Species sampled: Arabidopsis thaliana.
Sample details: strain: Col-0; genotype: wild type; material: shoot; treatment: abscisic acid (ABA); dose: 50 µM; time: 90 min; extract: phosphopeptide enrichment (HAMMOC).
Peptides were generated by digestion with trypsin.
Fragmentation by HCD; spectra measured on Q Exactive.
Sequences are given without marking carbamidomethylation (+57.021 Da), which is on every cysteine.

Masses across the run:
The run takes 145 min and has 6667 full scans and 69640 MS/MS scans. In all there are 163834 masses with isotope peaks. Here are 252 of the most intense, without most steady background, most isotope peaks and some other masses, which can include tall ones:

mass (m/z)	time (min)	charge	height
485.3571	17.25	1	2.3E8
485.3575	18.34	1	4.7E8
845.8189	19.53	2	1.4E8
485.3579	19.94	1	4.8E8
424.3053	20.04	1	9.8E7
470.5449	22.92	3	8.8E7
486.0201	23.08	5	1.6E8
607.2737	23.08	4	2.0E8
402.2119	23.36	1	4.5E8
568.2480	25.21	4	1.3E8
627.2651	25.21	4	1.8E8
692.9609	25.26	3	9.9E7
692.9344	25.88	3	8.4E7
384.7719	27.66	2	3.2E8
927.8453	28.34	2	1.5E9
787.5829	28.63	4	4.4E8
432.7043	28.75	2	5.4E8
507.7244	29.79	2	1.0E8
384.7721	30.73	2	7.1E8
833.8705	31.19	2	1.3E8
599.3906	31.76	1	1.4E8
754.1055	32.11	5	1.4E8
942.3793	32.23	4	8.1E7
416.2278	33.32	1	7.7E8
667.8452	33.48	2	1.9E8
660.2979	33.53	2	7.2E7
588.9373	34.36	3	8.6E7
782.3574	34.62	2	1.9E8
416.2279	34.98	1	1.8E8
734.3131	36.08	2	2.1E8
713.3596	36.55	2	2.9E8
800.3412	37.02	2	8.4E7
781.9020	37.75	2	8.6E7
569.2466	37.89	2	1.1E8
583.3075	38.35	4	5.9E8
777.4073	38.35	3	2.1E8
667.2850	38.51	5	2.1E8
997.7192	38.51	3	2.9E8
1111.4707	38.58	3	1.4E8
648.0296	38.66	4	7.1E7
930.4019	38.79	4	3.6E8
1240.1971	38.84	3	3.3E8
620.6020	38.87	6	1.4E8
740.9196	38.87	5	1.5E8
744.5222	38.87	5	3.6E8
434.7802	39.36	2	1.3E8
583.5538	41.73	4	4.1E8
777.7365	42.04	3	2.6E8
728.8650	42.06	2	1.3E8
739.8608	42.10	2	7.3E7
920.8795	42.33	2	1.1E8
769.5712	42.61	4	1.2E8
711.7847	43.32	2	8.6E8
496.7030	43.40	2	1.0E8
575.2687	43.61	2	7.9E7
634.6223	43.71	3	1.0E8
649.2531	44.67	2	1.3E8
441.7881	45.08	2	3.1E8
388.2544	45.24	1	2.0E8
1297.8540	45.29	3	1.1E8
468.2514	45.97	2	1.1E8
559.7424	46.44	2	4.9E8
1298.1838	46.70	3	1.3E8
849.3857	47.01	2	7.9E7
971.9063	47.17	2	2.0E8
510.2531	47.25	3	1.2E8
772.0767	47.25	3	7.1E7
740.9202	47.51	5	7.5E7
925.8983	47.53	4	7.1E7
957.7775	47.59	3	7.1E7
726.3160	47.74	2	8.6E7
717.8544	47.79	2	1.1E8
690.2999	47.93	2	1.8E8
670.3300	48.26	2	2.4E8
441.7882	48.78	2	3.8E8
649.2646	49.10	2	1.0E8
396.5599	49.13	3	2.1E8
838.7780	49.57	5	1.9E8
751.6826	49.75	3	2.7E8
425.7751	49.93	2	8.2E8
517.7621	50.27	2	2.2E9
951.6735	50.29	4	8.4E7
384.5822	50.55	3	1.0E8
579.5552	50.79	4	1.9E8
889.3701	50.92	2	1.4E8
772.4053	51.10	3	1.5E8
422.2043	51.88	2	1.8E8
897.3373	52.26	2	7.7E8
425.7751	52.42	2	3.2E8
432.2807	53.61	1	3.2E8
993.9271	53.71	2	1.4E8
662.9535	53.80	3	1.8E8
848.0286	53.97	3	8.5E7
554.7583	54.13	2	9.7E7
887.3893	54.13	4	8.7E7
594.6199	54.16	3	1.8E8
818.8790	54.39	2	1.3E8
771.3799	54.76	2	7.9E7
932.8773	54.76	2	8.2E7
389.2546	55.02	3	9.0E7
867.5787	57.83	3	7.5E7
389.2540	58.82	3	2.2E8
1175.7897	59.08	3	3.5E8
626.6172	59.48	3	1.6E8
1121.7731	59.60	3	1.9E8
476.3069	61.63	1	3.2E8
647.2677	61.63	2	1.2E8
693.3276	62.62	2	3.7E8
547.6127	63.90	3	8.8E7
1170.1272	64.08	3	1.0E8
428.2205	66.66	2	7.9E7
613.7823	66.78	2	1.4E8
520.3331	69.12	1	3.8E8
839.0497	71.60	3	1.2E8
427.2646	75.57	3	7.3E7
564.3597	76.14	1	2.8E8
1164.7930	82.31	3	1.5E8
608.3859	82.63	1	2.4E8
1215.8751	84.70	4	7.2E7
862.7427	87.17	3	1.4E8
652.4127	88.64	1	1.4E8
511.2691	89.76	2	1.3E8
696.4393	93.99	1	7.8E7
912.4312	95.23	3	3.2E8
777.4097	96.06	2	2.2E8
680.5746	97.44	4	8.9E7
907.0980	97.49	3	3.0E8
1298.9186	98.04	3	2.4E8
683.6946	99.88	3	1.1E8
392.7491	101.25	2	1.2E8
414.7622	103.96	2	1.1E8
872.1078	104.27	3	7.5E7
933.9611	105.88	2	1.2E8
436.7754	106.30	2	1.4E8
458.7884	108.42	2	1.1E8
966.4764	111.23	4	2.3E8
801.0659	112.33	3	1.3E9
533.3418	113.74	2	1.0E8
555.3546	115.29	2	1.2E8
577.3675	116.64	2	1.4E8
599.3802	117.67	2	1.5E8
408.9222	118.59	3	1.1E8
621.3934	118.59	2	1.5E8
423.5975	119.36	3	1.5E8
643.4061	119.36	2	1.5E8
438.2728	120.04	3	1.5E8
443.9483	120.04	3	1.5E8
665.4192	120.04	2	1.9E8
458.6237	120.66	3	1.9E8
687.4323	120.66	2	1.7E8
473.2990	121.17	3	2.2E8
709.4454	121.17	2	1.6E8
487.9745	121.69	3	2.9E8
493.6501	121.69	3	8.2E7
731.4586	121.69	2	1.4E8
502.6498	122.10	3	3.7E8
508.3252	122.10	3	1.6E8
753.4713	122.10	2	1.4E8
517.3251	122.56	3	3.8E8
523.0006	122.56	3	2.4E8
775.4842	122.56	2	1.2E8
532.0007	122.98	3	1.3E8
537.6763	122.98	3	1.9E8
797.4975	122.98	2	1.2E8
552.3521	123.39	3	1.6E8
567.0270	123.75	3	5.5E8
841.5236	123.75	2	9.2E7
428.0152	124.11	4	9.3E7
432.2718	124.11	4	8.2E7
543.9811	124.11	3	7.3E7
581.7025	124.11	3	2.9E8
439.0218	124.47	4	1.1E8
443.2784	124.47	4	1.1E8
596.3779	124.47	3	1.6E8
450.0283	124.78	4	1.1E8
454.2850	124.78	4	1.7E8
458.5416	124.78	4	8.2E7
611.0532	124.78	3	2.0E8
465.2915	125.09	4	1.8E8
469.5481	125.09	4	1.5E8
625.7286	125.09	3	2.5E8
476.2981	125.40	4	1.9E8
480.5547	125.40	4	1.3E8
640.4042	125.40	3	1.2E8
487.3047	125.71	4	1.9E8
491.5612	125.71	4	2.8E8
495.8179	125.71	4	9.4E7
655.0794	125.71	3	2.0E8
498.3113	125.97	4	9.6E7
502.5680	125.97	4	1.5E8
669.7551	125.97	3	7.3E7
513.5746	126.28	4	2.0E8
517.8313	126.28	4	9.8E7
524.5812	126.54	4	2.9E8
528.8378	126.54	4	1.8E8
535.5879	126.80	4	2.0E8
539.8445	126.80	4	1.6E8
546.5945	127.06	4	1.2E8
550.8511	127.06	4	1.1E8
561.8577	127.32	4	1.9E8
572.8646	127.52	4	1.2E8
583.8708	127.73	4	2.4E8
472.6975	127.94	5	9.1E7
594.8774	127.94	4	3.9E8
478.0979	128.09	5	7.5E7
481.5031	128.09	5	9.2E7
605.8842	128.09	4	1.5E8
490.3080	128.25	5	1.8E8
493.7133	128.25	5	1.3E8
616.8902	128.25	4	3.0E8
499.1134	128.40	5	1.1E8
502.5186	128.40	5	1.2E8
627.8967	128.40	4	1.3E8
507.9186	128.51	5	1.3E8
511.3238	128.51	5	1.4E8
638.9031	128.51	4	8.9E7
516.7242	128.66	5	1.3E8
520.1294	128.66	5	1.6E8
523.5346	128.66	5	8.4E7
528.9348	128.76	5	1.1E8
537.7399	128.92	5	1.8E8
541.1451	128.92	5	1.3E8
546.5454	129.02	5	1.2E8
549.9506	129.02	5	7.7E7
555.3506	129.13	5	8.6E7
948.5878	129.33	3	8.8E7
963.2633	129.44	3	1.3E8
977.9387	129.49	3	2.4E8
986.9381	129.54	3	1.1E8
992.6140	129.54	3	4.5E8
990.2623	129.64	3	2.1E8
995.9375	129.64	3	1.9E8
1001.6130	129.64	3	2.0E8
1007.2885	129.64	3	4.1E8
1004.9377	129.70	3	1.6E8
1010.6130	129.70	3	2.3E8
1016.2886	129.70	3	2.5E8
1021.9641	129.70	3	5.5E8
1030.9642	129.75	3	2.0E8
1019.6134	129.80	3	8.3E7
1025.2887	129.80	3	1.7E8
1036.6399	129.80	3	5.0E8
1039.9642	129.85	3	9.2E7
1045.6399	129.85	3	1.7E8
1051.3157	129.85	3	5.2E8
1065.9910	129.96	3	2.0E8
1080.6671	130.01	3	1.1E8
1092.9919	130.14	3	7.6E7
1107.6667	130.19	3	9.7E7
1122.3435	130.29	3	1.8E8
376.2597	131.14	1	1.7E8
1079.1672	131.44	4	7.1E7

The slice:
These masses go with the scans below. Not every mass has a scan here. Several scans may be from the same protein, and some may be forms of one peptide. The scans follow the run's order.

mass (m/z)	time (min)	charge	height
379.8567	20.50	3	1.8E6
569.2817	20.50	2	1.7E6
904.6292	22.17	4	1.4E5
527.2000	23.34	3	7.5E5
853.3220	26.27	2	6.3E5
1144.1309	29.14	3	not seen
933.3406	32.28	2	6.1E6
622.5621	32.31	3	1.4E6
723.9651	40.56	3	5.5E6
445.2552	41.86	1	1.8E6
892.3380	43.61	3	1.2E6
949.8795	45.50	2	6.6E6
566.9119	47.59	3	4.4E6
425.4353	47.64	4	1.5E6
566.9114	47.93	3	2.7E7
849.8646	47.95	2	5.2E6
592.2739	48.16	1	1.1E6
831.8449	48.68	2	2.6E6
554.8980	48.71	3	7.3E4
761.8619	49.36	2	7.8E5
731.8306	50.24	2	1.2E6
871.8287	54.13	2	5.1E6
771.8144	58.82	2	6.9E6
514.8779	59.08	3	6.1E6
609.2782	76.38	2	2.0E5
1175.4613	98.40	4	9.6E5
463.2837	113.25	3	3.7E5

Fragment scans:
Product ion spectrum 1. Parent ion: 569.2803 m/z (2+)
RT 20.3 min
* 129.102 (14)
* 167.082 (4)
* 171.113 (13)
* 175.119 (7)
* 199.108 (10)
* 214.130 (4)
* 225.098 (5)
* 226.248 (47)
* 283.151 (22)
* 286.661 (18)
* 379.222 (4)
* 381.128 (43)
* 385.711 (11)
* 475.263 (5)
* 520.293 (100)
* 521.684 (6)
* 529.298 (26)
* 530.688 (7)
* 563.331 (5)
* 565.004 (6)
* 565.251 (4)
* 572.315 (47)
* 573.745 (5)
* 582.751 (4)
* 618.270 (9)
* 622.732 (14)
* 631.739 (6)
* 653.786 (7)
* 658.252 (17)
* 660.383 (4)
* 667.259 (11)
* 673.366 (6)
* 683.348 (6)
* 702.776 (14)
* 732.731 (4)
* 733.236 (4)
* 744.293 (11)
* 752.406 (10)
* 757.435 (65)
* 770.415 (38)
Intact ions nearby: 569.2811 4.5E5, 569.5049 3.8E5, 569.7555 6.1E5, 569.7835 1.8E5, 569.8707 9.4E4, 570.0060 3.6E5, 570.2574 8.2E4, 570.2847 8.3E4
Assignments:
175.12  y1
563.33  y5
660.38  y6
757.44  y7
379.22  y7^2
214.13  b2
381.13  b3
283.15  b3-H3PO4
520.29  parent-H3PO4^2
Likeliest peptide: GRS(+79.97)PPPPPPR
Confidence: 0.99
From: Serine/arginine-rich SC35-like splicing factor SCL30 (SCL30, Q8L3X8)

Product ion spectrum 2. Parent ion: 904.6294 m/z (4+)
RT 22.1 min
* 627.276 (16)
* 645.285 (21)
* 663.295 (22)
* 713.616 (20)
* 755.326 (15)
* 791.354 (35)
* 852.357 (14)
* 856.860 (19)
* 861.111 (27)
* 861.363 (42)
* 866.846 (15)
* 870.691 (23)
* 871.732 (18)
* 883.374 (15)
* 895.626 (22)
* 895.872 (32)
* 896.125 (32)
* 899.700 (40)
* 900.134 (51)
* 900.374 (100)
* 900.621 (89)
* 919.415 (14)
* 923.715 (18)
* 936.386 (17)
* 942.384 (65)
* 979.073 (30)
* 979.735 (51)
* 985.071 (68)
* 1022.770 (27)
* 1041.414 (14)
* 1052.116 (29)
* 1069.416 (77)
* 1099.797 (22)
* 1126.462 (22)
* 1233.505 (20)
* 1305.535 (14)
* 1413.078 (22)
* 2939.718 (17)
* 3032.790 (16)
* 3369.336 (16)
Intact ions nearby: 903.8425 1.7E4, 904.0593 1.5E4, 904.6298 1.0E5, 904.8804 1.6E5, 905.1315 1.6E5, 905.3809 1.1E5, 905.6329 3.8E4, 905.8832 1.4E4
Assignments: none made
Likeliest peptide: no reliable match

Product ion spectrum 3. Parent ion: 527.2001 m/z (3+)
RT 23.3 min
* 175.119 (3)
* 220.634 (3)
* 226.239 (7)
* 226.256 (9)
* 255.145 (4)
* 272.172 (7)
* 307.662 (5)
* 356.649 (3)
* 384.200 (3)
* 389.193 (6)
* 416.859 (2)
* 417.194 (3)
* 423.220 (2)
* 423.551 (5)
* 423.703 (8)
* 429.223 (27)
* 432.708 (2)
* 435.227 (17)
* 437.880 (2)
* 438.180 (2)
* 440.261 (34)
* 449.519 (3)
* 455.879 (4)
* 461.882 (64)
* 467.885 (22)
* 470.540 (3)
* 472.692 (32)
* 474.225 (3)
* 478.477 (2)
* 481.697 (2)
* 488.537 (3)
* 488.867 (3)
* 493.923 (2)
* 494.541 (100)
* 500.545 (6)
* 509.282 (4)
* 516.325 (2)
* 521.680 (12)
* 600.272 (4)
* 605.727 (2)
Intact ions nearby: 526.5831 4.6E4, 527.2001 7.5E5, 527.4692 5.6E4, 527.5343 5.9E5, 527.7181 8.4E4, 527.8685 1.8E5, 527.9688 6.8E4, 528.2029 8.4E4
Assignments:
175.12  y1
272.17  y2
440.26  y4
220.63  y4^2
255.15  y2-NH3
509.28  y5-H3PO4
389.19  b3-H3PO4
356.65  b5-H3PO4^2
438.18  b6-H3PO4^2
521.68  b7-H3PO4^2
605.73  b9-H3PO4^2
494.54  parent-H3PO4^3
Likeliest peptide: YRS(+79.97)RS(+79.97)YS(+79.97)PAPR
Confidence: 0.75
Not ruled out: Y(+79.97)RSRS(+79.97)YS(+79.97)PAPR, probability 0.10; Y(+79.97)RS(+79.97)RSYS(+79.97)PAPR, probability 0.05
From: Serine/arginine-rich SC35-like splicing factor SCL30 (SCL30, Q8L3X8)

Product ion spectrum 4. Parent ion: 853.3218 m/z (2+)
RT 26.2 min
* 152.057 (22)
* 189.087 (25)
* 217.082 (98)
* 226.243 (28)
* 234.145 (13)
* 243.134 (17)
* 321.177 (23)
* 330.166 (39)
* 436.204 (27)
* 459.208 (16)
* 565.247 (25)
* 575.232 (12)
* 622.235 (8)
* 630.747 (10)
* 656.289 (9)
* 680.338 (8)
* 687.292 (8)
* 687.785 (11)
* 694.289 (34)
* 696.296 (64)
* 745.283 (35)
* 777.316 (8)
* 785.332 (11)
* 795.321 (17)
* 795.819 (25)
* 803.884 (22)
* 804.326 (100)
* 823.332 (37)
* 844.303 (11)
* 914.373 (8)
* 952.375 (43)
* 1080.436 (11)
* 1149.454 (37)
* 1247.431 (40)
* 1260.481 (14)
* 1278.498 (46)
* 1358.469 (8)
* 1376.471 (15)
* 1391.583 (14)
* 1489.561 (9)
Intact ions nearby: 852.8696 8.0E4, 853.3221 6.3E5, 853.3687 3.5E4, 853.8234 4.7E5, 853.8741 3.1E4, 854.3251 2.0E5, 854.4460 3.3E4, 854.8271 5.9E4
Assignments:
234.15  y2
321.18  y3
436.20  y4
565.25  y5
694.29  y6
823.33  y7
952.38  y8
1080.44  y9
1247.43  y10
1376.47  y11
1489.56  y12
745.28  y12^2
217.08  b2
330.17  b3
459.21  b4
1149.45  y10-H3PO4
575.23  y10-H3PO4^2
1278.50  y11-H3PO4
1358.47  y11-H2O
1391.58  y12-H3PO4
696.30  y12-H3PO4^2
656.29  b6-H3PO4
785.33  b7-H3PO4
914.37  b8-H3PO4
189.09  a2
804.33  parent-H3PO4^2
243.13  int(EL)
Likeliest peptide: SELES(+79.97)QEEEEDSSK
Confidence: 0.99
From: WEB family protein At5g16730, chloroplastic (At5g16730, Q9LFE4)

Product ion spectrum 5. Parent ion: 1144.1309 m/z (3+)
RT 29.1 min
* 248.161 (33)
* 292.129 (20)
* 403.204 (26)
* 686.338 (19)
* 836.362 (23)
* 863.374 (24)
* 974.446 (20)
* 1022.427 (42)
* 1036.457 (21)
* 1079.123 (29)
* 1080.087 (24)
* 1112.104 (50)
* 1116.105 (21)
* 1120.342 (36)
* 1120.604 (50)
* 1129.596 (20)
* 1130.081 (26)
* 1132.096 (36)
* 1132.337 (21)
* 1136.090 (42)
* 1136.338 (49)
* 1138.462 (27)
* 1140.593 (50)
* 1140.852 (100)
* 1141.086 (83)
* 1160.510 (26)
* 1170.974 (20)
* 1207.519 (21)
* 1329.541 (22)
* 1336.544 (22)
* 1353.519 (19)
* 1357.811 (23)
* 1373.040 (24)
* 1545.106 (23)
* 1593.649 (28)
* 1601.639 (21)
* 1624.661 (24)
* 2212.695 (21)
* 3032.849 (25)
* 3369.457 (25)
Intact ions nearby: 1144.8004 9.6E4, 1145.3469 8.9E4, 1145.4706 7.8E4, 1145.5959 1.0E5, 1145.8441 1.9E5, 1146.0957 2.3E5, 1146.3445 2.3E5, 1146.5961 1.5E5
Assignments:
836.36  y7
1022.43  y9
1207.52  y11
1336.54  y12
1138.46  parent-NH3^3
Likeliest peptide: TQLEESSEENKSEDSNGTEENAGESEENTEK
Confidence: 0.60
Not ruled out: none of these, probability 0.40
From: Probable methyltransferase PMT24 (At1g29470, Q6NPR7), if the peptide is right

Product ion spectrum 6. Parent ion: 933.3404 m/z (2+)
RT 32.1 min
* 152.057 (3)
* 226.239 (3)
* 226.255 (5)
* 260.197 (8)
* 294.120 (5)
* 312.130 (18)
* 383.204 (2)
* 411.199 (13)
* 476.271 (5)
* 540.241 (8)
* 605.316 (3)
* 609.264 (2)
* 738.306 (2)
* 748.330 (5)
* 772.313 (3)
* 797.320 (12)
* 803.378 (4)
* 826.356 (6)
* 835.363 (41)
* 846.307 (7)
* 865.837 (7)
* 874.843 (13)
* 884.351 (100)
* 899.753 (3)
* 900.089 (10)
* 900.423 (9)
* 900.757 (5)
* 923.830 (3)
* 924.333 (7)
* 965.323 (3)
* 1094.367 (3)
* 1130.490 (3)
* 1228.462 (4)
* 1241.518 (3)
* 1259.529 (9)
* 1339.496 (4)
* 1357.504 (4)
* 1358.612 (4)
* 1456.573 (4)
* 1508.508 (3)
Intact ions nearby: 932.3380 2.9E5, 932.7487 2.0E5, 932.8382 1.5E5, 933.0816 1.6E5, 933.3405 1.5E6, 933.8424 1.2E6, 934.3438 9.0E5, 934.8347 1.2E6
Assignments:
260.20  y2
476.27  y4
605.32  y5
772.31  y6
846.31  y13^2
312.13  b3
411.20  b4
540.24  b5
965.32  b8
1094.37  b9
803.38  y7-H3PO4
1228.46  y10-H3PO4
1357.50  y11-H3PO4
1456.57  y12-H3PO4
797.32  y13-H3PO4^2
294.12  b3-H2O
609.26  b6-H3PO4
738.31  b7-H3PO4
1508.51  b13-H3PO4
383.20  a4
884.35  parent-H3PO4^2
924.33  parent-H2O^2
Likeliest peptide: SSHVES(+79.97)EEES(+79.97)ESELK
Confidence: 0.99
From: Pre-rRNA-processing ESF1-like protein (At3g01160, Q9MAC6)

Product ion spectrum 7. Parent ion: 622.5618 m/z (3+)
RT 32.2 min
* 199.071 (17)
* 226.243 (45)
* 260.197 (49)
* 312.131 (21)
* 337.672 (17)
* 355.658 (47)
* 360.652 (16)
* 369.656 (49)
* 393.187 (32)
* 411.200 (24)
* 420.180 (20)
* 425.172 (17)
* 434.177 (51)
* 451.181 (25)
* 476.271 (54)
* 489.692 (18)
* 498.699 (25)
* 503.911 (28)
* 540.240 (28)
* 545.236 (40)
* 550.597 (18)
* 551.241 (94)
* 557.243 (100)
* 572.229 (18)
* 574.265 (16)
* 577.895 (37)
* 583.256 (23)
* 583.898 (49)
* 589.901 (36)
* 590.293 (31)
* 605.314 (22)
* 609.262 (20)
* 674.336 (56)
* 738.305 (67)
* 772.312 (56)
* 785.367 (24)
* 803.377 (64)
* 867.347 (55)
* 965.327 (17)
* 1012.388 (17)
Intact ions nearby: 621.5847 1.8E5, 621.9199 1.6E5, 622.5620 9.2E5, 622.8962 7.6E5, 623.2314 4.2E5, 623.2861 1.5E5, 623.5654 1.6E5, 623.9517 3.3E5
Same neutral mass as scan 6, at another charge and at about the same time. Recurring here: that scan's b3, b4, b5, b8, y2, y4, y5 and y6.
Assignments:
260.20  y2
476.27  y4
605.31  y5
772.31  y6
451.18  y7^2
312.13  b3
411.20  b4
540.24  b5
965.33  b8
674.34  y6-H3PO4
337.67  y6-H3PO4^2
803.38  y7-H3PO4
1012.39  y8-H2O
393.19  b4-H2O
609.26  b6-H3PO4
738.31  b7-H3PO4
369.66  b7-H3PO4^2
867.35  b8-H3PO4
434.18  b8-H3PO4^2
498.70  b9-H3PO4^2
589.90  parent-H3PO4^3
Likeliest peptide: SSHVES(+79.97)EEES(+79.97)ESELK
Confidence: 0.98
From: Pre-rRNA-processing ESF1-like protein (At3g01160, Q9MAC6)

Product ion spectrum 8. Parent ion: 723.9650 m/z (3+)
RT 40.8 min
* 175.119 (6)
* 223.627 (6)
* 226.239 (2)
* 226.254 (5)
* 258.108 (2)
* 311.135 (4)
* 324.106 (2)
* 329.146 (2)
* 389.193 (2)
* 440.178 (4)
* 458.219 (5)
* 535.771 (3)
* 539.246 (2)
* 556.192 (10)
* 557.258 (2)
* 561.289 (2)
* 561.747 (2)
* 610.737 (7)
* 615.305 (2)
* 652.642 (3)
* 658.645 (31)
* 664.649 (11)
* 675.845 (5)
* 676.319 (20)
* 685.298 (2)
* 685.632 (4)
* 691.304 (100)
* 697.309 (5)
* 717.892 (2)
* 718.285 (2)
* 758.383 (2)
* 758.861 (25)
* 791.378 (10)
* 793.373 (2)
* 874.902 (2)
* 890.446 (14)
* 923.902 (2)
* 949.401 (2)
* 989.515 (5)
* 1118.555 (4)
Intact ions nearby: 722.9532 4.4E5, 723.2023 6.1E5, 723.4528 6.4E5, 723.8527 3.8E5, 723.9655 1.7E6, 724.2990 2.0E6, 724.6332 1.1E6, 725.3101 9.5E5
Assignments:
175.12  y1
223.63  y3^2
535.77  y11^2
758.86  y15^2
324.11  b2
793.37  y16-H3PO4^2
874.90  y17-H3PO4^2
389.19  b3-H3PO4
556.19  b4-H3PO4
949.40  b18-H3PO4^2
691.30  parent-H3PO4^3
718.29  parent-NH3^3
258.11  int(EGA)
329.15  int(EGAA)
Likeliest peptide: RS(+79.97)YS(+79.97)PGYEGAAAAAPDRDR
Confidence: 0.90
From: Serine/arginine-rich SC35-like splicing factor SCL30 (SCL30, Q8L3X8)

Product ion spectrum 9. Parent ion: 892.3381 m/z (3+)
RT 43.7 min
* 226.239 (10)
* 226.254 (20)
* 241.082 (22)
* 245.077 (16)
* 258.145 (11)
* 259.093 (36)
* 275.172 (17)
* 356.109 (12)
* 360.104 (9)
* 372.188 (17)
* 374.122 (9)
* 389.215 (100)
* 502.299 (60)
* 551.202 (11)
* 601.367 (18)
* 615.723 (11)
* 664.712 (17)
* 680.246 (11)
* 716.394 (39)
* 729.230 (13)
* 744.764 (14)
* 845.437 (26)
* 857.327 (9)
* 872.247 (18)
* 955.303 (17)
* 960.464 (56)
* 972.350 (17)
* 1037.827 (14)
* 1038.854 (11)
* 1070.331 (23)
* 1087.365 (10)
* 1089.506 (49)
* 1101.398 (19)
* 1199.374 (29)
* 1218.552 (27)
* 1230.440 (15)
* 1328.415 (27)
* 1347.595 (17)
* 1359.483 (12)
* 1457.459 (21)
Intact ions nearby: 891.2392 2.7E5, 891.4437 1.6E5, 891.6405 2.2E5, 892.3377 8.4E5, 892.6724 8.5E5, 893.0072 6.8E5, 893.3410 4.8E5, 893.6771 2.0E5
Assignments:
275.17  y2
389.22  y3
502.30  y4
601.37  y5
716.39  y6
845.44  y7
960.46  y8
1089.51  y9
1218.55  y10
1347.60  y11
955.30  b8
1070.33  b9
1199.37  b10
1328.42  b11
664.71  b11^2
1457.46  b12
729.23  b12^2
1037.83  b17^2
1087.37  b18^2
258.15  y2-NH3
372.19  y3-NH3
857.33  b8-H3PO4
972.35  b9-H3PO4
1101.40  b10-H3PO4
551.20  b10-H3PO4^2
1230.44  b11-H3PO4
615.72  b11-H3PO4^2
1359.48  b12-H3PO4
680.25  b12-H3PO4^2
744.76  b13-H3PO4^2
241.08  int(EE-H2O)
245.08  int(DE)
259.09  int(EE)
356.11  int(EDE-H2O)
360.10  int(DDE)
374.12  int(EDE)
Likeliest peptide: KNDAS(+79.97)DDEDEEEEEDEDVINQK
Confidence: 0.99
From: Pre-rRNA-processing ESF1-like protein (At3g01160, Q9MAC6)

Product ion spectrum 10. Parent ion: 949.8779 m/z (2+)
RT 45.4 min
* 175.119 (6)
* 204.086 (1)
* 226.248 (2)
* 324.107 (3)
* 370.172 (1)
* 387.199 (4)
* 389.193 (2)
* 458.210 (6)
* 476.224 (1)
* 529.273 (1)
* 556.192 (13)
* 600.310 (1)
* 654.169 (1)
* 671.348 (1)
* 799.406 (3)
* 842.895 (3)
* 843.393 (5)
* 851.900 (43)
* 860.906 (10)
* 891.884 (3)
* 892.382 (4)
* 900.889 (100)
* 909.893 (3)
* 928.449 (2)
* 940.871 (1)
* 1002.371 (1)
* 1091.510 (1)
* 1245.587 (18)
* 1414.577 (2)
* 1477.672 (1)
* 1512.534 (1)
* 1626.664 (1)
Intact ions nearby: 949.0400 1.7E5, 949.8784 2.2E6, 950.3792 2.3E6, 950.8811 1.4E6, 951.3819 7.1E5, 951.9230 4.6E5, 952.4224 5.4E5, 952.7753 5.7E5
Assignments:
175.12  y1
387.20  y3
529.27  y5
600.31  y6
671.35  y7
799.41  y9
928.45  y10
1091.51  y11
1245.59  y13
324.11  b2
654.17  b4
370.17  y3-NH3
1477.67  y15-H3PO4
389.19  b3-H3PO4
556.19  b4-H3PO4
1002.37  b8-H3PO4
1414.58  b14-H3PO4
1626.66  b16-H3PO4
900.89  parent-H3PO4^2
940.87  parent-H2O^2
Likeliest peptide: RS(+79.97)YS(+79.97)PGYEGAAAAAPDR
Confidence: 0.99
From: Serine/arginine-rich SC35-like splicing factor SCL30 (SCL30, Q8L3X8)

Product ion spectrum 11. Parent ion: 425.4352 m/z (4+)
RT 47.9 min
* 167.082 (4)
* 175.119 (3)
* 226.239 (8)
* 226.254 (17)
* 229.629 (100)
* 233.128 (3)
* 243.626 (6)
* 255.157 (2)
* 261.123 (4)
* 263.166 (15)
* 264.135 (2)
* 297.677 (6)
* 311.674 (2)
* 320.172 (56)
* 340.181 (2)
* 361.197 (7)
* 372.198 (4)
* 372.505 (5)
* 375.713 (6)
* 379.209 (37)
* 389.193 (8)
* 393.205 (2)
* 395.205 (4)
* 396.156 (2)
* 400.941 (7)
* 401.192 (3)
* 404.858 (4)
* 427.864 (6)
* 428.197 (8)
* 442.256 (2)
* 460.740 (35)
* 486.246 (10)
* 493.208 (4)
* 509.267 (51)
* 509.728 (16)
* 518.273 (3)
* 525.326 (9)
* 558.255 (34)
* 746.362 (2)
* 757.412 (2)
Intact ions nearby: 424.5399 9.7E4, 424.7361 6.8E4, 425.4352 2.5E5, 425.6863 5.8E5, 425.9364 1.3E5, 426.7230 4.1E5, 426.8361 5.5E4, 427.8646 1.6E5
Assignments:
175.12  y1
525.33  y4
263.17  y4^2
428.20  y6^2
509.73  y7^2
558.26  y8^2
372.51  y8^3
404.86  y9^3
320.17  b2
297.68  y5-H3PO4^2
757.41  y6-H3PO4
379.21  y6-H3PO4^2
460.74  y7-H3PO4^2
509.27  y8-H3PO4^2
389.19  b3-H3PO4
486.25  b4-H3PO4
243.63  b4-H3PO4^2
746.36  b6-H3PO4
400.94  parent-H3PO4^4
233.13  int(PY-CO)
261.12  int(PY)
401.19  parent-H3PO4^4+i
Likeliest peptide: RYS(+79.97)PPYYS(+79.97)PPRR
Confidence: 0.99
From: Serine/arginine-rich SC35-like splicing factor SCL30 (SCL30, Q8L3X8)

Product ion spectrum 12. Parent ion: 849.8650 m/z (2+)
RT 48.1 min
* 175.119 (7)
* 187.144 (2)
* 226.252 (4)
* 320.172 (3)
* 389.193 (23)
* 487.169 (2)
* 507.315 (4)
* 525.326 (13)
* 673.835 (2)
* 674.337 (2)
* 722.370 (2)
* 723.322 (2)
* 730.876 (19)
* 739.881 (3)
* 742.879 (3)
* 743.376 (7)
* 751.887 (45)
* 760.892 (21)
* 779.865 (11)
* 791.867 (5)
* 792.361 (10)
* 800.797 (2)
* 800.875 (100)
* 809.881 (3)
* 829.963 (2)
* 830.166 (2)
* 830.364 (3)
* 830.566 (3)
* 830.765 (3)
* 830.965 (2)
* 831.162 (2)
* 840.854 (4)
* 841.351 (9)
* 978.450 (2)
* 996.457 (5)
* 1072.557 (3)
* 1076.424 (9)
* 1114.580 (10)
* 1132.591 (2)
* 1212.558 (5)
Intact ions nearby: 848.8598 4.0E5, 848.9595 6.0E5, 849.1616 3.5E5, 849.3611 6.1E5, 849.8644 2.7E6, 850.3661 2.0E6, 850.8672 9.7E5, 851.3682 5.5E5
The same neutral mass as scan 11, at another charge and at about the same time. Shared peaks include scan 11's b2, y1 and y4.
Assignments:
175.12  y1
525.33  y4
1212.56  y9
320.17  b2
487.17  b3
507.32  y4-H2O
1114.58  y9-H3PO4
389.19  b3-H3PO4
1076.42  b8-H3PO4
800.88  parent-H3PO4^2
840.85  parent-H2O^2
841.35  parent-NH3^2
Likeliest peptide: RYS(+79.97)PPYYS(+79.97)PPRR
Confidence: 0.90
From: Serine/arginine-rich SC35-like splicing factor SCL30 (SCL30, Q8L3X8)

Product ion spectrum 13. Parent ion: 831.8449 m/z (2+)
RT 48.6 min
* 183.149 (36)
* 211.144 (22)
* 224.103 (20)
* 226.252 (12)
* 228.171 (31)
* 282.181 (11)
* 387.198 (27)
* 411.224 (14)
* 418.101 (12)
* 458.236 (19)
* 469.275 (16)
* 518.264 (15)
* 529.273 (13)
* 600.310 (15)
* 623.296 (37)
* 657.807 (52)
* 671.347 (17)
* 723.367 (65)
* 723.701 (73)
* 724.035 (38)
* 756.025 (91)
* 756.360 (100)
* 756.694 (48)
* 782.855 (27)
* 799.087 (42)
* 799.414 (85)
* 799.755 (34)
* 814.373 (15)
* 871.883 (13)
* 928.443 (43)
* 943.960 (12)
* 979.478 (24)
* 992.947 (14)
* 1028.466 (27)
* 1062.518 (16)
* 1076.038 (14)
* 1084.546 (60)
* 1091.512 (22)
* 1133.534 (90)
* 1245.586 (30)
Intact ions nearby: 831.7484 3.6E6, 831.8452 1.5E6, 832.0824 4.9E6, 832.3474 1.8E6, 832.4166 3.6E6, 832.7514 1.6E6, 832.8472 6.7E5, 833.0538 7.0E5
Against scan 10, this peptide measures about 236.07 Da lighter. Recurring here: that scan's y3, y5, y6, y7, y10, y11 and y13. Moved by the same mass: scan 10's b4 to 418.10 (b3 here).
Assignments:
387.20  y3
458.24  y4
529.27  y5
600.31  y6
671.35  y7
928.44  y10
1091.51  y11
1245.59  y13
623.30  y13^2
418.10  b3
657.81  y14-H3PO4^2
782.86  parent-H3PO4^2
Likeliest peptide: SYS(+79.97)PGYEGAAAAAPDR
Confidence: 0.90
Not ruled out: S(+79.97)YSPGYEGAAAAAPDR, probability 0.05
From: Serine/arginine-rich SC35-like splicing factor SCL30 (SCL30, Q8L3X8)

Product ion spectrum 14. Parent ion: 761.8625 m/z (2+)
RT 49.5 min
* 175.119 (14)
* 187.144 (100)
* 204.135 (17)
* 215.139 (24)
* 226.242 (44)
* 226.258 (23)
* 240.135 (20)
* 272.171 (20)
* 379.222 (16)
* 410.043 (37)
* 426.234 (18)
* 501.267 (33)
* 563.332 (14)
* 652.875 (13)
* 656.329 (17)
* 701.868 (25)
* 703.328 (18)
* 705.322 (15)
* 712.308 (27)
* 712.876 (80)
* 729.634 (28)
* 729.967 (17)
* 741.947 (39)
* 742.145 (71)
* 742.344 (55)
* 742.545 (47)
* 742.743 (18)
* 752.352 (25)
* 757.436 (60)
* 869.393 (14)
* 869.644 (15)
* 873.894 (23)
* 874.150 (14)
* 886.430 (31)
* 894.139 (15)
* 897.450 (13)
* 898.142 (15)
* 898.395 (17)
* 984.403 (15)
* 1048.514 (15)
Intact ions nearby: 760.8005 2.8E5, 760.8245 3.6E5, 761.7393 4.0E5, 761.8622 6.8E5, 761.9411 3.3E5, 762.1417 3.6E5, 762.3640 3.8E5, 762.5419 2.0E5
Assignments:
204.14  y2
501.27  y5
984.40  y10
705.32  y14^2
426.23  b4
886.43  y10-H3PO4
656.33  y14-H3PO4^2
712.88  parent-H3PO4^2
Likeliest peptide: LPSQLS(+79.97)ASASPEAGK
Confidence: 0.35
Not ruled out: LPSQLSASAS(+79.97)PEAGK, probability 0.30; LPSQLSAS(+79.97)ASPEAGK, probability 0.20
From: Autophagy-related protein 11 (ATG11, Q9SUG7)

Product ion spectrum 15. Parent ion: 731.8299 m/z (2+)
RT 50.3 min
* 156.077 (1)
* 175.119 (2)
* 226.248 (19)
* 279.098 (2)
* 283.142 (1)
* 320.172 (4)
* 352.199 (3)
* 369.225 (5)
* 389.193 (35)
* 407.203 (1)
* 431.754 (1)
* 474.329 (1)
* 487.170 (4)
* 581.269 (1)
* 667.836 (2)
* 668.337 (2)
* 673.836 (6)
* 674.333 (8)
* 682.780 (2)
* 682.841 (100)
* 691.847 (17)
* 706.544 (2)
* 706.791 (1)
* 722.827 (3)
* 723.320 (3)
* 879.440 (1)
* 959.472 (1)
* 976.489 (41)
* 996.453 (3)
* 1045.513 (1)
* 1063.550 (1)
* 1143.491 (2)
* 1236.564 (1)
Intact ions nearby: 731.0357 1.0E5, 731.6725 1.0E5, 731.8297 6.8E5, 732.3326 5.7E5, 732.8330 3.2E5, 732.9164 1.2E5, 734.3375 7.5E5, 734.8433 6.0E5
Relative to scan 12, the neutral mass is about 236.07 Da lighter. Shared peaks include that scan's b2, b3 and y1. Shifted by that mass: that scan's y9 to 976.49 (y8 here).
Assignments:
175.12  y1
369.23  y3
879.44  y7
976.49  y8
1143.49  y9
320.17  b2
487.17  b3
352.20  y3-NH3
959.47  y8-NH3
1045.51  y9-H3PO4
389.19  b3-H3PO4
996.45  b8-H3PO4
682.84  parent-H3PO4^2
722.83  parent-H2O^2
723.32  parent-NH3^2
Likeliest peptide: RYS(+79.97)PPYYSPPR
Confidence: 0.99
From: Serine/arginine-rich SC35-like splicing factor SCL30 (SCL30, Q8L3X8)

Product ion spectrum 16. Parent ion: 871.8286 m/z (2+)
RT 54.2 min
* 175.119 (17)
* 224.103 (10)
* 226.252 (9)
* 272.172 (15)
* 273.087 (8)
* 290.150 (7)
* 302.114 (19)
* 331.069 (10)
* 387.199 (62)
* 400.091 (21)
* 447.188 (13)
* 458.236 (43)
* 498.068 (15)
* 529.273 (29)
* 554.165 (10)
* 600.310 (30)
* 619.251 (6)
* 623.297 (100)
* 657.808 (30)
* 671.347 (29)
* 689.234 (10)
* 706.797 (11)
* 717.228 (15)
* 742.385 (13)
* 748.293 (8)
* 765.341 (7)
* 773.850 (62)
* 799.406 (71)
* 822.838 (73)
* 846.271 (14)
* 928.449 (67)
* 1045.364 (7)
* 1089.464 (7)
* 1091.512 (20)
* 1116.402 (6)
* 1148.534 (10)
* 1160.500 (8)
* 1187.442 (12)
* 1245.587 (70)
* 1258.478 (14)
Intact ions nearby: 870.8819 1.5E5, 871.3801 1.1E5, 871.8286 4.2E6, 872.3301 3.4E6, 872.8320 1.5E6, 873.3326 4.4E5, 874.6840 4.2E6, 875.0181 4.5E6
Assignments:
175.12  y1
290.15  y2
387.20  y3
458.24  y4
529.27  y5
600.31  y6
671.35  y7
742.39  y8
799.41  y9
928.45  y10
1091.51  y11
1148.53  y12
1245.59  y13
623.30  y13^2
706.80  y14^2
331.07  b2
498.07  b3
657.81  y14-H3PO4^2
400.09  b3-H3PO4
554.17  b5-H3PO4
717.23  b6-H3PO4
846.27  b7-H3PO4
1045.36  b10-H3PO4
1116.40  b11-H3PO4
1187.44  b12-H3PO4
1258.48  b13-H3PO4
822.84  parent-H3PO4^2
447.19  int(PGYE)
Likeliest peptide: S(+79.97)YS(+79.97)PGYEGAAAAAPDR
Confidence: 0.50
Not ruled out: SY(+79.97)S(+79.97)PGYEGAAAAAPDR, probability 0.50
From: Serine/arginine-rich SC35-like splicing factor SCL30 (SCL30, Q8L3X8)

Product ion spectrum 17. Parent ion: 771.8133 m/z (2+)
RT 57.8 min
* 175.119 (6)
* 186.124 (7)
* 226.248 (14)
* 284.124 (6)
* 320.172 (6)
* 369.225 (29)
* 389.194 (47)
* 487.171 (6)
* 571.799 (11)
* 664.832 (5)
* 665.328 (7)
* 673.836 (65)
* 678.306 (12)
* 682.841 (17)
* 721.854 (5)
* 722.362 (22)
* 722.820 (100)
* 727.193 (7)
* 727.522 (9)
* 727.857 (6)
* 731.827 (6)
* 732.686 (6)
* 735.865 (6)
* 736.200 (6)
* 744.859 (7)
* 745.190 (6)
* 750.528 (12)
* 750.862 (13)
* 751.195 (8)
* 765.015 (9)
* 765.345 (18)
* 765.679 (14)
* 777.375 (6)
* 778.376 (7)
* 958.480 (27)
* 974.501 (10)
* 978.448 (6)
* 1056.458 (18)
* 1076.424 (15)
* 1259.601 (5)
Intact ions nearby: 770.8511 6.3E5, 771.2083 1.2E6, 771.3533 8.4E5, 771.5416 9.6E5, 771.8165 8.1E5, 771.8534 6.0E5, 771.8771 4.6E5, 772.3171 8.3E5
Relative to scan 15, this peptide measures about 79.97 Da heavier. Shared peaks include that scan's b2, b3, y1 and y3. Shifted by that mass: that scan's y8 to 1056.46.
Assignments:
175.12  y1
369.23  y3
1056.46  y8
320.17  b2
487.17  b3
958.48  y8-H3PO4
389.19  b3-H3PO4
1076.42  b8-H3PO4
722.82  parent-H3PO4^2
Likeliest peptide: RYS(+79.97)PPYYS(+79.97)PPR
Confidence: 0.90
From: Serine/arginine-rich SC35-like splicing factor SCL30 (SCL30, Q8L3X8)

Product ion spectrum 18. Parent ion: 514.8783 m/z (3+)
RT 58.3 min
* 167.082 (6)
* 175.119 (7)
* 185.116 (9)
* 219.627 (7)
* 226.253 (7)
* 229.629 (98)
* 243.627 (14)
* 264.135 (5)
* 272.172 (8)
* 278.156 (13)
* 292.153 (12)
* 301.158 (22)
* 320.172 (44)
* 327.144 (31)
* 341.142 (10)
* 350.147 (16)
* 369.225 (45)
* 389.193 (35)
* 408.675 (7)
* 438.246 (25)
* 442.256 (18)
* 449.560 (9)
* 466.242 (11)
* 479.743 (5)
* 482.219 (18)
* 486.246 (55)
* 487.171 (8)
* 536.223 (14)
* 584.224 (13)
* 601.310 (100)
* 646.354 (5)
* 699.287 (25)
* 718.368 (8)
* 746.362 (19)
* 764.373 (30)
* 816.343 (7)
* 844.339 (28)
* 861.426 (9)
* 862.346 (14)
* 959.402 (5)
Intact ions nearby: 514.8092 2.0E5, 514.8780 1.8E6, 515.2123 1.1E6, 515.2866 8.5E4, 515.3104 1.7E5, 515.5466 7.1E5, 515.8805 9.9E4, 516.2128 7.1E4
Same neutral mass as scan 17, at another charge and at about the same time. Recurring here: that scan's b2, b3, y1 and y3.
Assignments:
175.12  y1
272.17  y2
369.23  y3
185.12  y3^2
536.22  y4
699.29  y5
350.15  y5^2
862.35  y6
959.40  y7
320.17  b2
487.17  b3
584.22  b4
341.14  b5^2
844.34  b6
438.25  y4-H3PO4
219.63  y4-H3PO4^2
601.31  y5-H3PO4
301.16  y5-H3PO4^2
764.37  y6-H3PO4
861.43  y7-H3PO4
479.74  y8-H3PO4^2
389.19  b3-H3PO4
486.25  b4-H3PO4
243.63  b4-H3PO4^2
292.15  b5-H3PO4^2
746.36  b6-H3PO4
816.34  a6
482.22  parent-H3PO4^3
Likeliest peptide: RYS(+79.97)PPYYS(+79.97)PPR
Confidence: 0.99
From: Serine/arginine-rich SC35-like splicing factor SCL30 (SCL30, Q8L3X8)

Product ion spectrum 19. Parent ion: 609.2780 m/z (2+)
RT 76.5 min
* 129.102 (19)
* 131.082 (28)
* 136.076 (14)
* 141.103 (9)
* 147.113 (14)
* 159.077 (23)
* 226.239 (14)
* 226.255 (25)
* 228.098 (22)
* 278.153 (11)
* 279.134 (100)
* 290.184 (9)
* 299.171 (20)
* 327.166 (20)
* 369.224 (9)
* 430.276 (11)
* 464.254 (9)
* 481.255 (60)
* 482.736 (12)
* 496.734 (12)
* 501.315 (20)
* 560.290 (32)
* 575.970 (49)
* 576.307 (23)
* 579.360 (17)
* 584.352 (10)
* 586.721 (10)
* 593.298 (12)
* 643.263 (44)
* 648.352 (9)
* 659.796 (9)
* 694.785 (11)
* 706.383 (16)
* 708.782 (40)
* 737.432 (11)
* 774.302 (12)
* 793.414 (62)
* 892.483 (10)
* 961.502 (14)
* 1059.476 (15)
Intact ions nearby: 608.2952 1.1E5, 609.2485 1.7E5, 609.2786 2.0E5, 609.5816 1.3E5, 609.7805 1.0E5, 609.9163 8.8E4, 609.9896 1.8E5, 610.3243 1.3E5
Assignments:
147.11  y1
278.15  y2
464.25  y4
593.30  y5
706.38  y6
793.41  y7
892.48  y8
1059.48  y9
159.08  b2
129.10  y1-H2O
961.50  y9-H3PO4
481.26  y9-H3PO4^2
228.10  b3-H3PO4
327.17  b4-H3PO4
131.08  a2
560.29  parent-H3PO4^2
Likeliest peptide: SAS(+79.97)VSLESVMK
Confidence: 0.99
From: WEB family protein At5g16730, chloroplastic (At5g16730, Q9LFE4)

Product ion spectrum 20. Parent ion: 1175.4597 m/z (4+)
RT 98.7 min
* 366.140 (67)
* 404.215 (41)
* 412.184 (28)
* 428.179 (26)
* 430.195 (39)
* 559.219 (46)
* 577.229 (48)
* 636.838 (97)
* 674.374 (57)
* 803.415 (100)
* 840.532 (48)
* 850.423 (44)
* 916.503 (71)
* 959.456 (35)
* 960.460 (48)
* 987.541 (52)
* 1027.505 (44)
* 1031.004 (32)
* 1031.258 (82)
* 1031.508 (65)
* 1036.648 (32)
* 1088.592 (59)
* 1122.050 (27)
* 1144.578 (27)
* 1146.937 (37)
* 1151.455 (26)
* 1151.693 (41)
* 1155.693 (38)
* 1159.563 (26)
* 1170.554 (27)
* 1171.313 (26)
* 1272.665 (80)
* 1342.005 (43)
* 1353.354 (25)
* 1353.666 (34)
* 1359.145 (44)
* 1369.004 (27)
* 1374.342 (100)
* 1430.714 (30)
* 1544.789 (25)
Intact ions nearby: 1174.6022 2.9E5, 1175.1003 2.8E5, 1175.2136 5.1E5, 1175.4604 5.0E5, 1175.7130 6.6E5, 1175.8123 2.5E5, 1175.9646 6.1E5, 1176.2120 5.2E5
Assignments: none made
Likeliest peptide: not identified

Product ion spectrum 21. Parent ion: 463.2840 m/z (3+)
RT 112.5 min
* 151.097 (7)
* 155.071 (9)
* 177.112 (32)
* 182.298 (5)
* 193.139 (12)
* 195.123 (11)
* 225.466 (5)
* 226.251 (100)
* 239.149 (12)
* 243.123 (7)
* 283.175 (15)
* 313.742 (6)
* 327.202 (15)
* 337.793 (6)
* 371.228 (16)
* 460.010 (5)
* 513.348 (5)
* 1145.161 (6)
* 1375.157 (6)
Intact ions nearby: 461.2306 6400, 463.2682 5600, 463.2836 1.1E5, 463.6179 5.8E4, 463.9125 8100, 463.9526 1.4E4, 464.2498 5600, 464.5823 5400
Assignments: none made
Likeliest peptide: no peptide assigned

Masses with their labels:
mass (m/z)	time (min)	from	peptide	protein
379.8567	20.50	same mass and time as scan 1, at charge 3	GRS(+79.97)PPPPPPR	SCL30
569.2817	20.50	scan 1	GRS(+79.97)PPPPPPR	SCL30
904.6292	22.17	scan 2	unknown	-
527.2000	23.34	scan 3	YRS(+79.97)RS(+79.97)YS(+79.97)PAPR (site uncertain)	SCL30
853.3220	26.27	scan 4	SELES(+79.97)QEEEEDSSK	At5g16730
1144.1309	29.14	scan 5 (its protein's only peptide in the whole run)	TQLEESSEENKSEDSNGTEENAGESEENTEK (uncertain)	At1g29470, if the peptide is right (rests on one peptide)
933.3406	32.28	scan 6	SSHVES(+79.97)EEES(+79.97)ESELK	Pre-rRNA-processing ESF1-like protein (Q9MAC6)
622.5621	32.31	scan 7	SSHVES(+79.97)EEES(+79.97)ESELK	Pre-rRNA-processing ESF1-like protein (Q9MAC6)
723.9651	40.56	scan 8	RS(+79.97)YS(+79.97)PGYEGAAAAAPDRDR	SCL30
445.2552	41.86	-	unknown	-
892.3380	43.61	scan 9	KNDAS(+79.97)DDEDEEEEEDEDVINQK	Pre-rRNA-processing ESF1-like protein (Q9MAC6)
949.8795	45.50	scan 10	RS(+79.97)YS(+79.97)PGYEGAAAAAPDR	SCL30
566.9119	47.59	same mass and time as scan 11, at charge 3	RYS(+79.97)PPYYS(+79.97)PPRR	SCL30
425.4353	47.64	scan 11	RYS(+79.97)PPYYS(+79.97)PPRR	SCL30
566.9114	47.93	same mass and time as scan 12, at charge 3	RYS(+79.97)PPYYS(+79.97)PPRR	SCL30
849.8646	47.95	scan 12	RYS(+79.97)PPYYS(+79.97)PPRR	SCL30
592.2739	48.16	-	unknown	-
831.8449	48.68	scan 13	SYS(+79.97)PGYEGAAAAAPDR (site uncertain)	SCL30
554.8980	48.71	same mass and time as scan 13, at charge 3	SYS(+79.97)PGYEGAAAAAPDR (site uncertain)	SCL30
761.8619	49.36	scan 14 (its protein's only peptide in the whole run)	LPSQLS(+79.97)ASASPEAGK (site uncertain)	ATG11 (rests on one peptide)
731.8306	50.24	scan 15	RYS(+79.97)PPYYSPPR	SCL30
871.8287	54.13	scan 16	S(+79.97)YS(+79.97)PGYEGAAAAAPDR (site uncertain)	SCL30
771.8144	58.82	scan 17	RYS(+79.97)PPYYS(+79.97)PPR	SCL30
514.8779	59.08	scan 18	RYS(+79.97)PPYYS(+79.97)PPR	SCL30
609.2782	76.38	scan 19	SAS(+79.97)VSLESVMK	At5g16730
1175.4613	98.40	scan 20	unknown	-
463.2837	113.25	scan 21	unknown	-

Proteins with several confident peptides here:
- Scans 1, 3, 8, 10, 11, 12, 13, 15, 16, 17 and 18: 7 peptides of Serine/arginine-rich SC35-like splicing factor SCL30 (SCL30, Q8L3X8). These scans cover residues 3-14, 20-29, 176-186 and 203-221 of its 262 residues.
- Scans 4 and 19: 2 peptides of WEB family protein At5g16730, chloroplastic (At5g16730, Q9LFE4). These scans cover residues 342-352 and 786-799 of its 853 residues.
- Scans 6, 7 and 9: 2 peptides of Pre-rRNA-processing ESF1-like protein (At3g01160, Q9MAC6). These scans cover residues 129-143 and 261-282 of its 713 residues.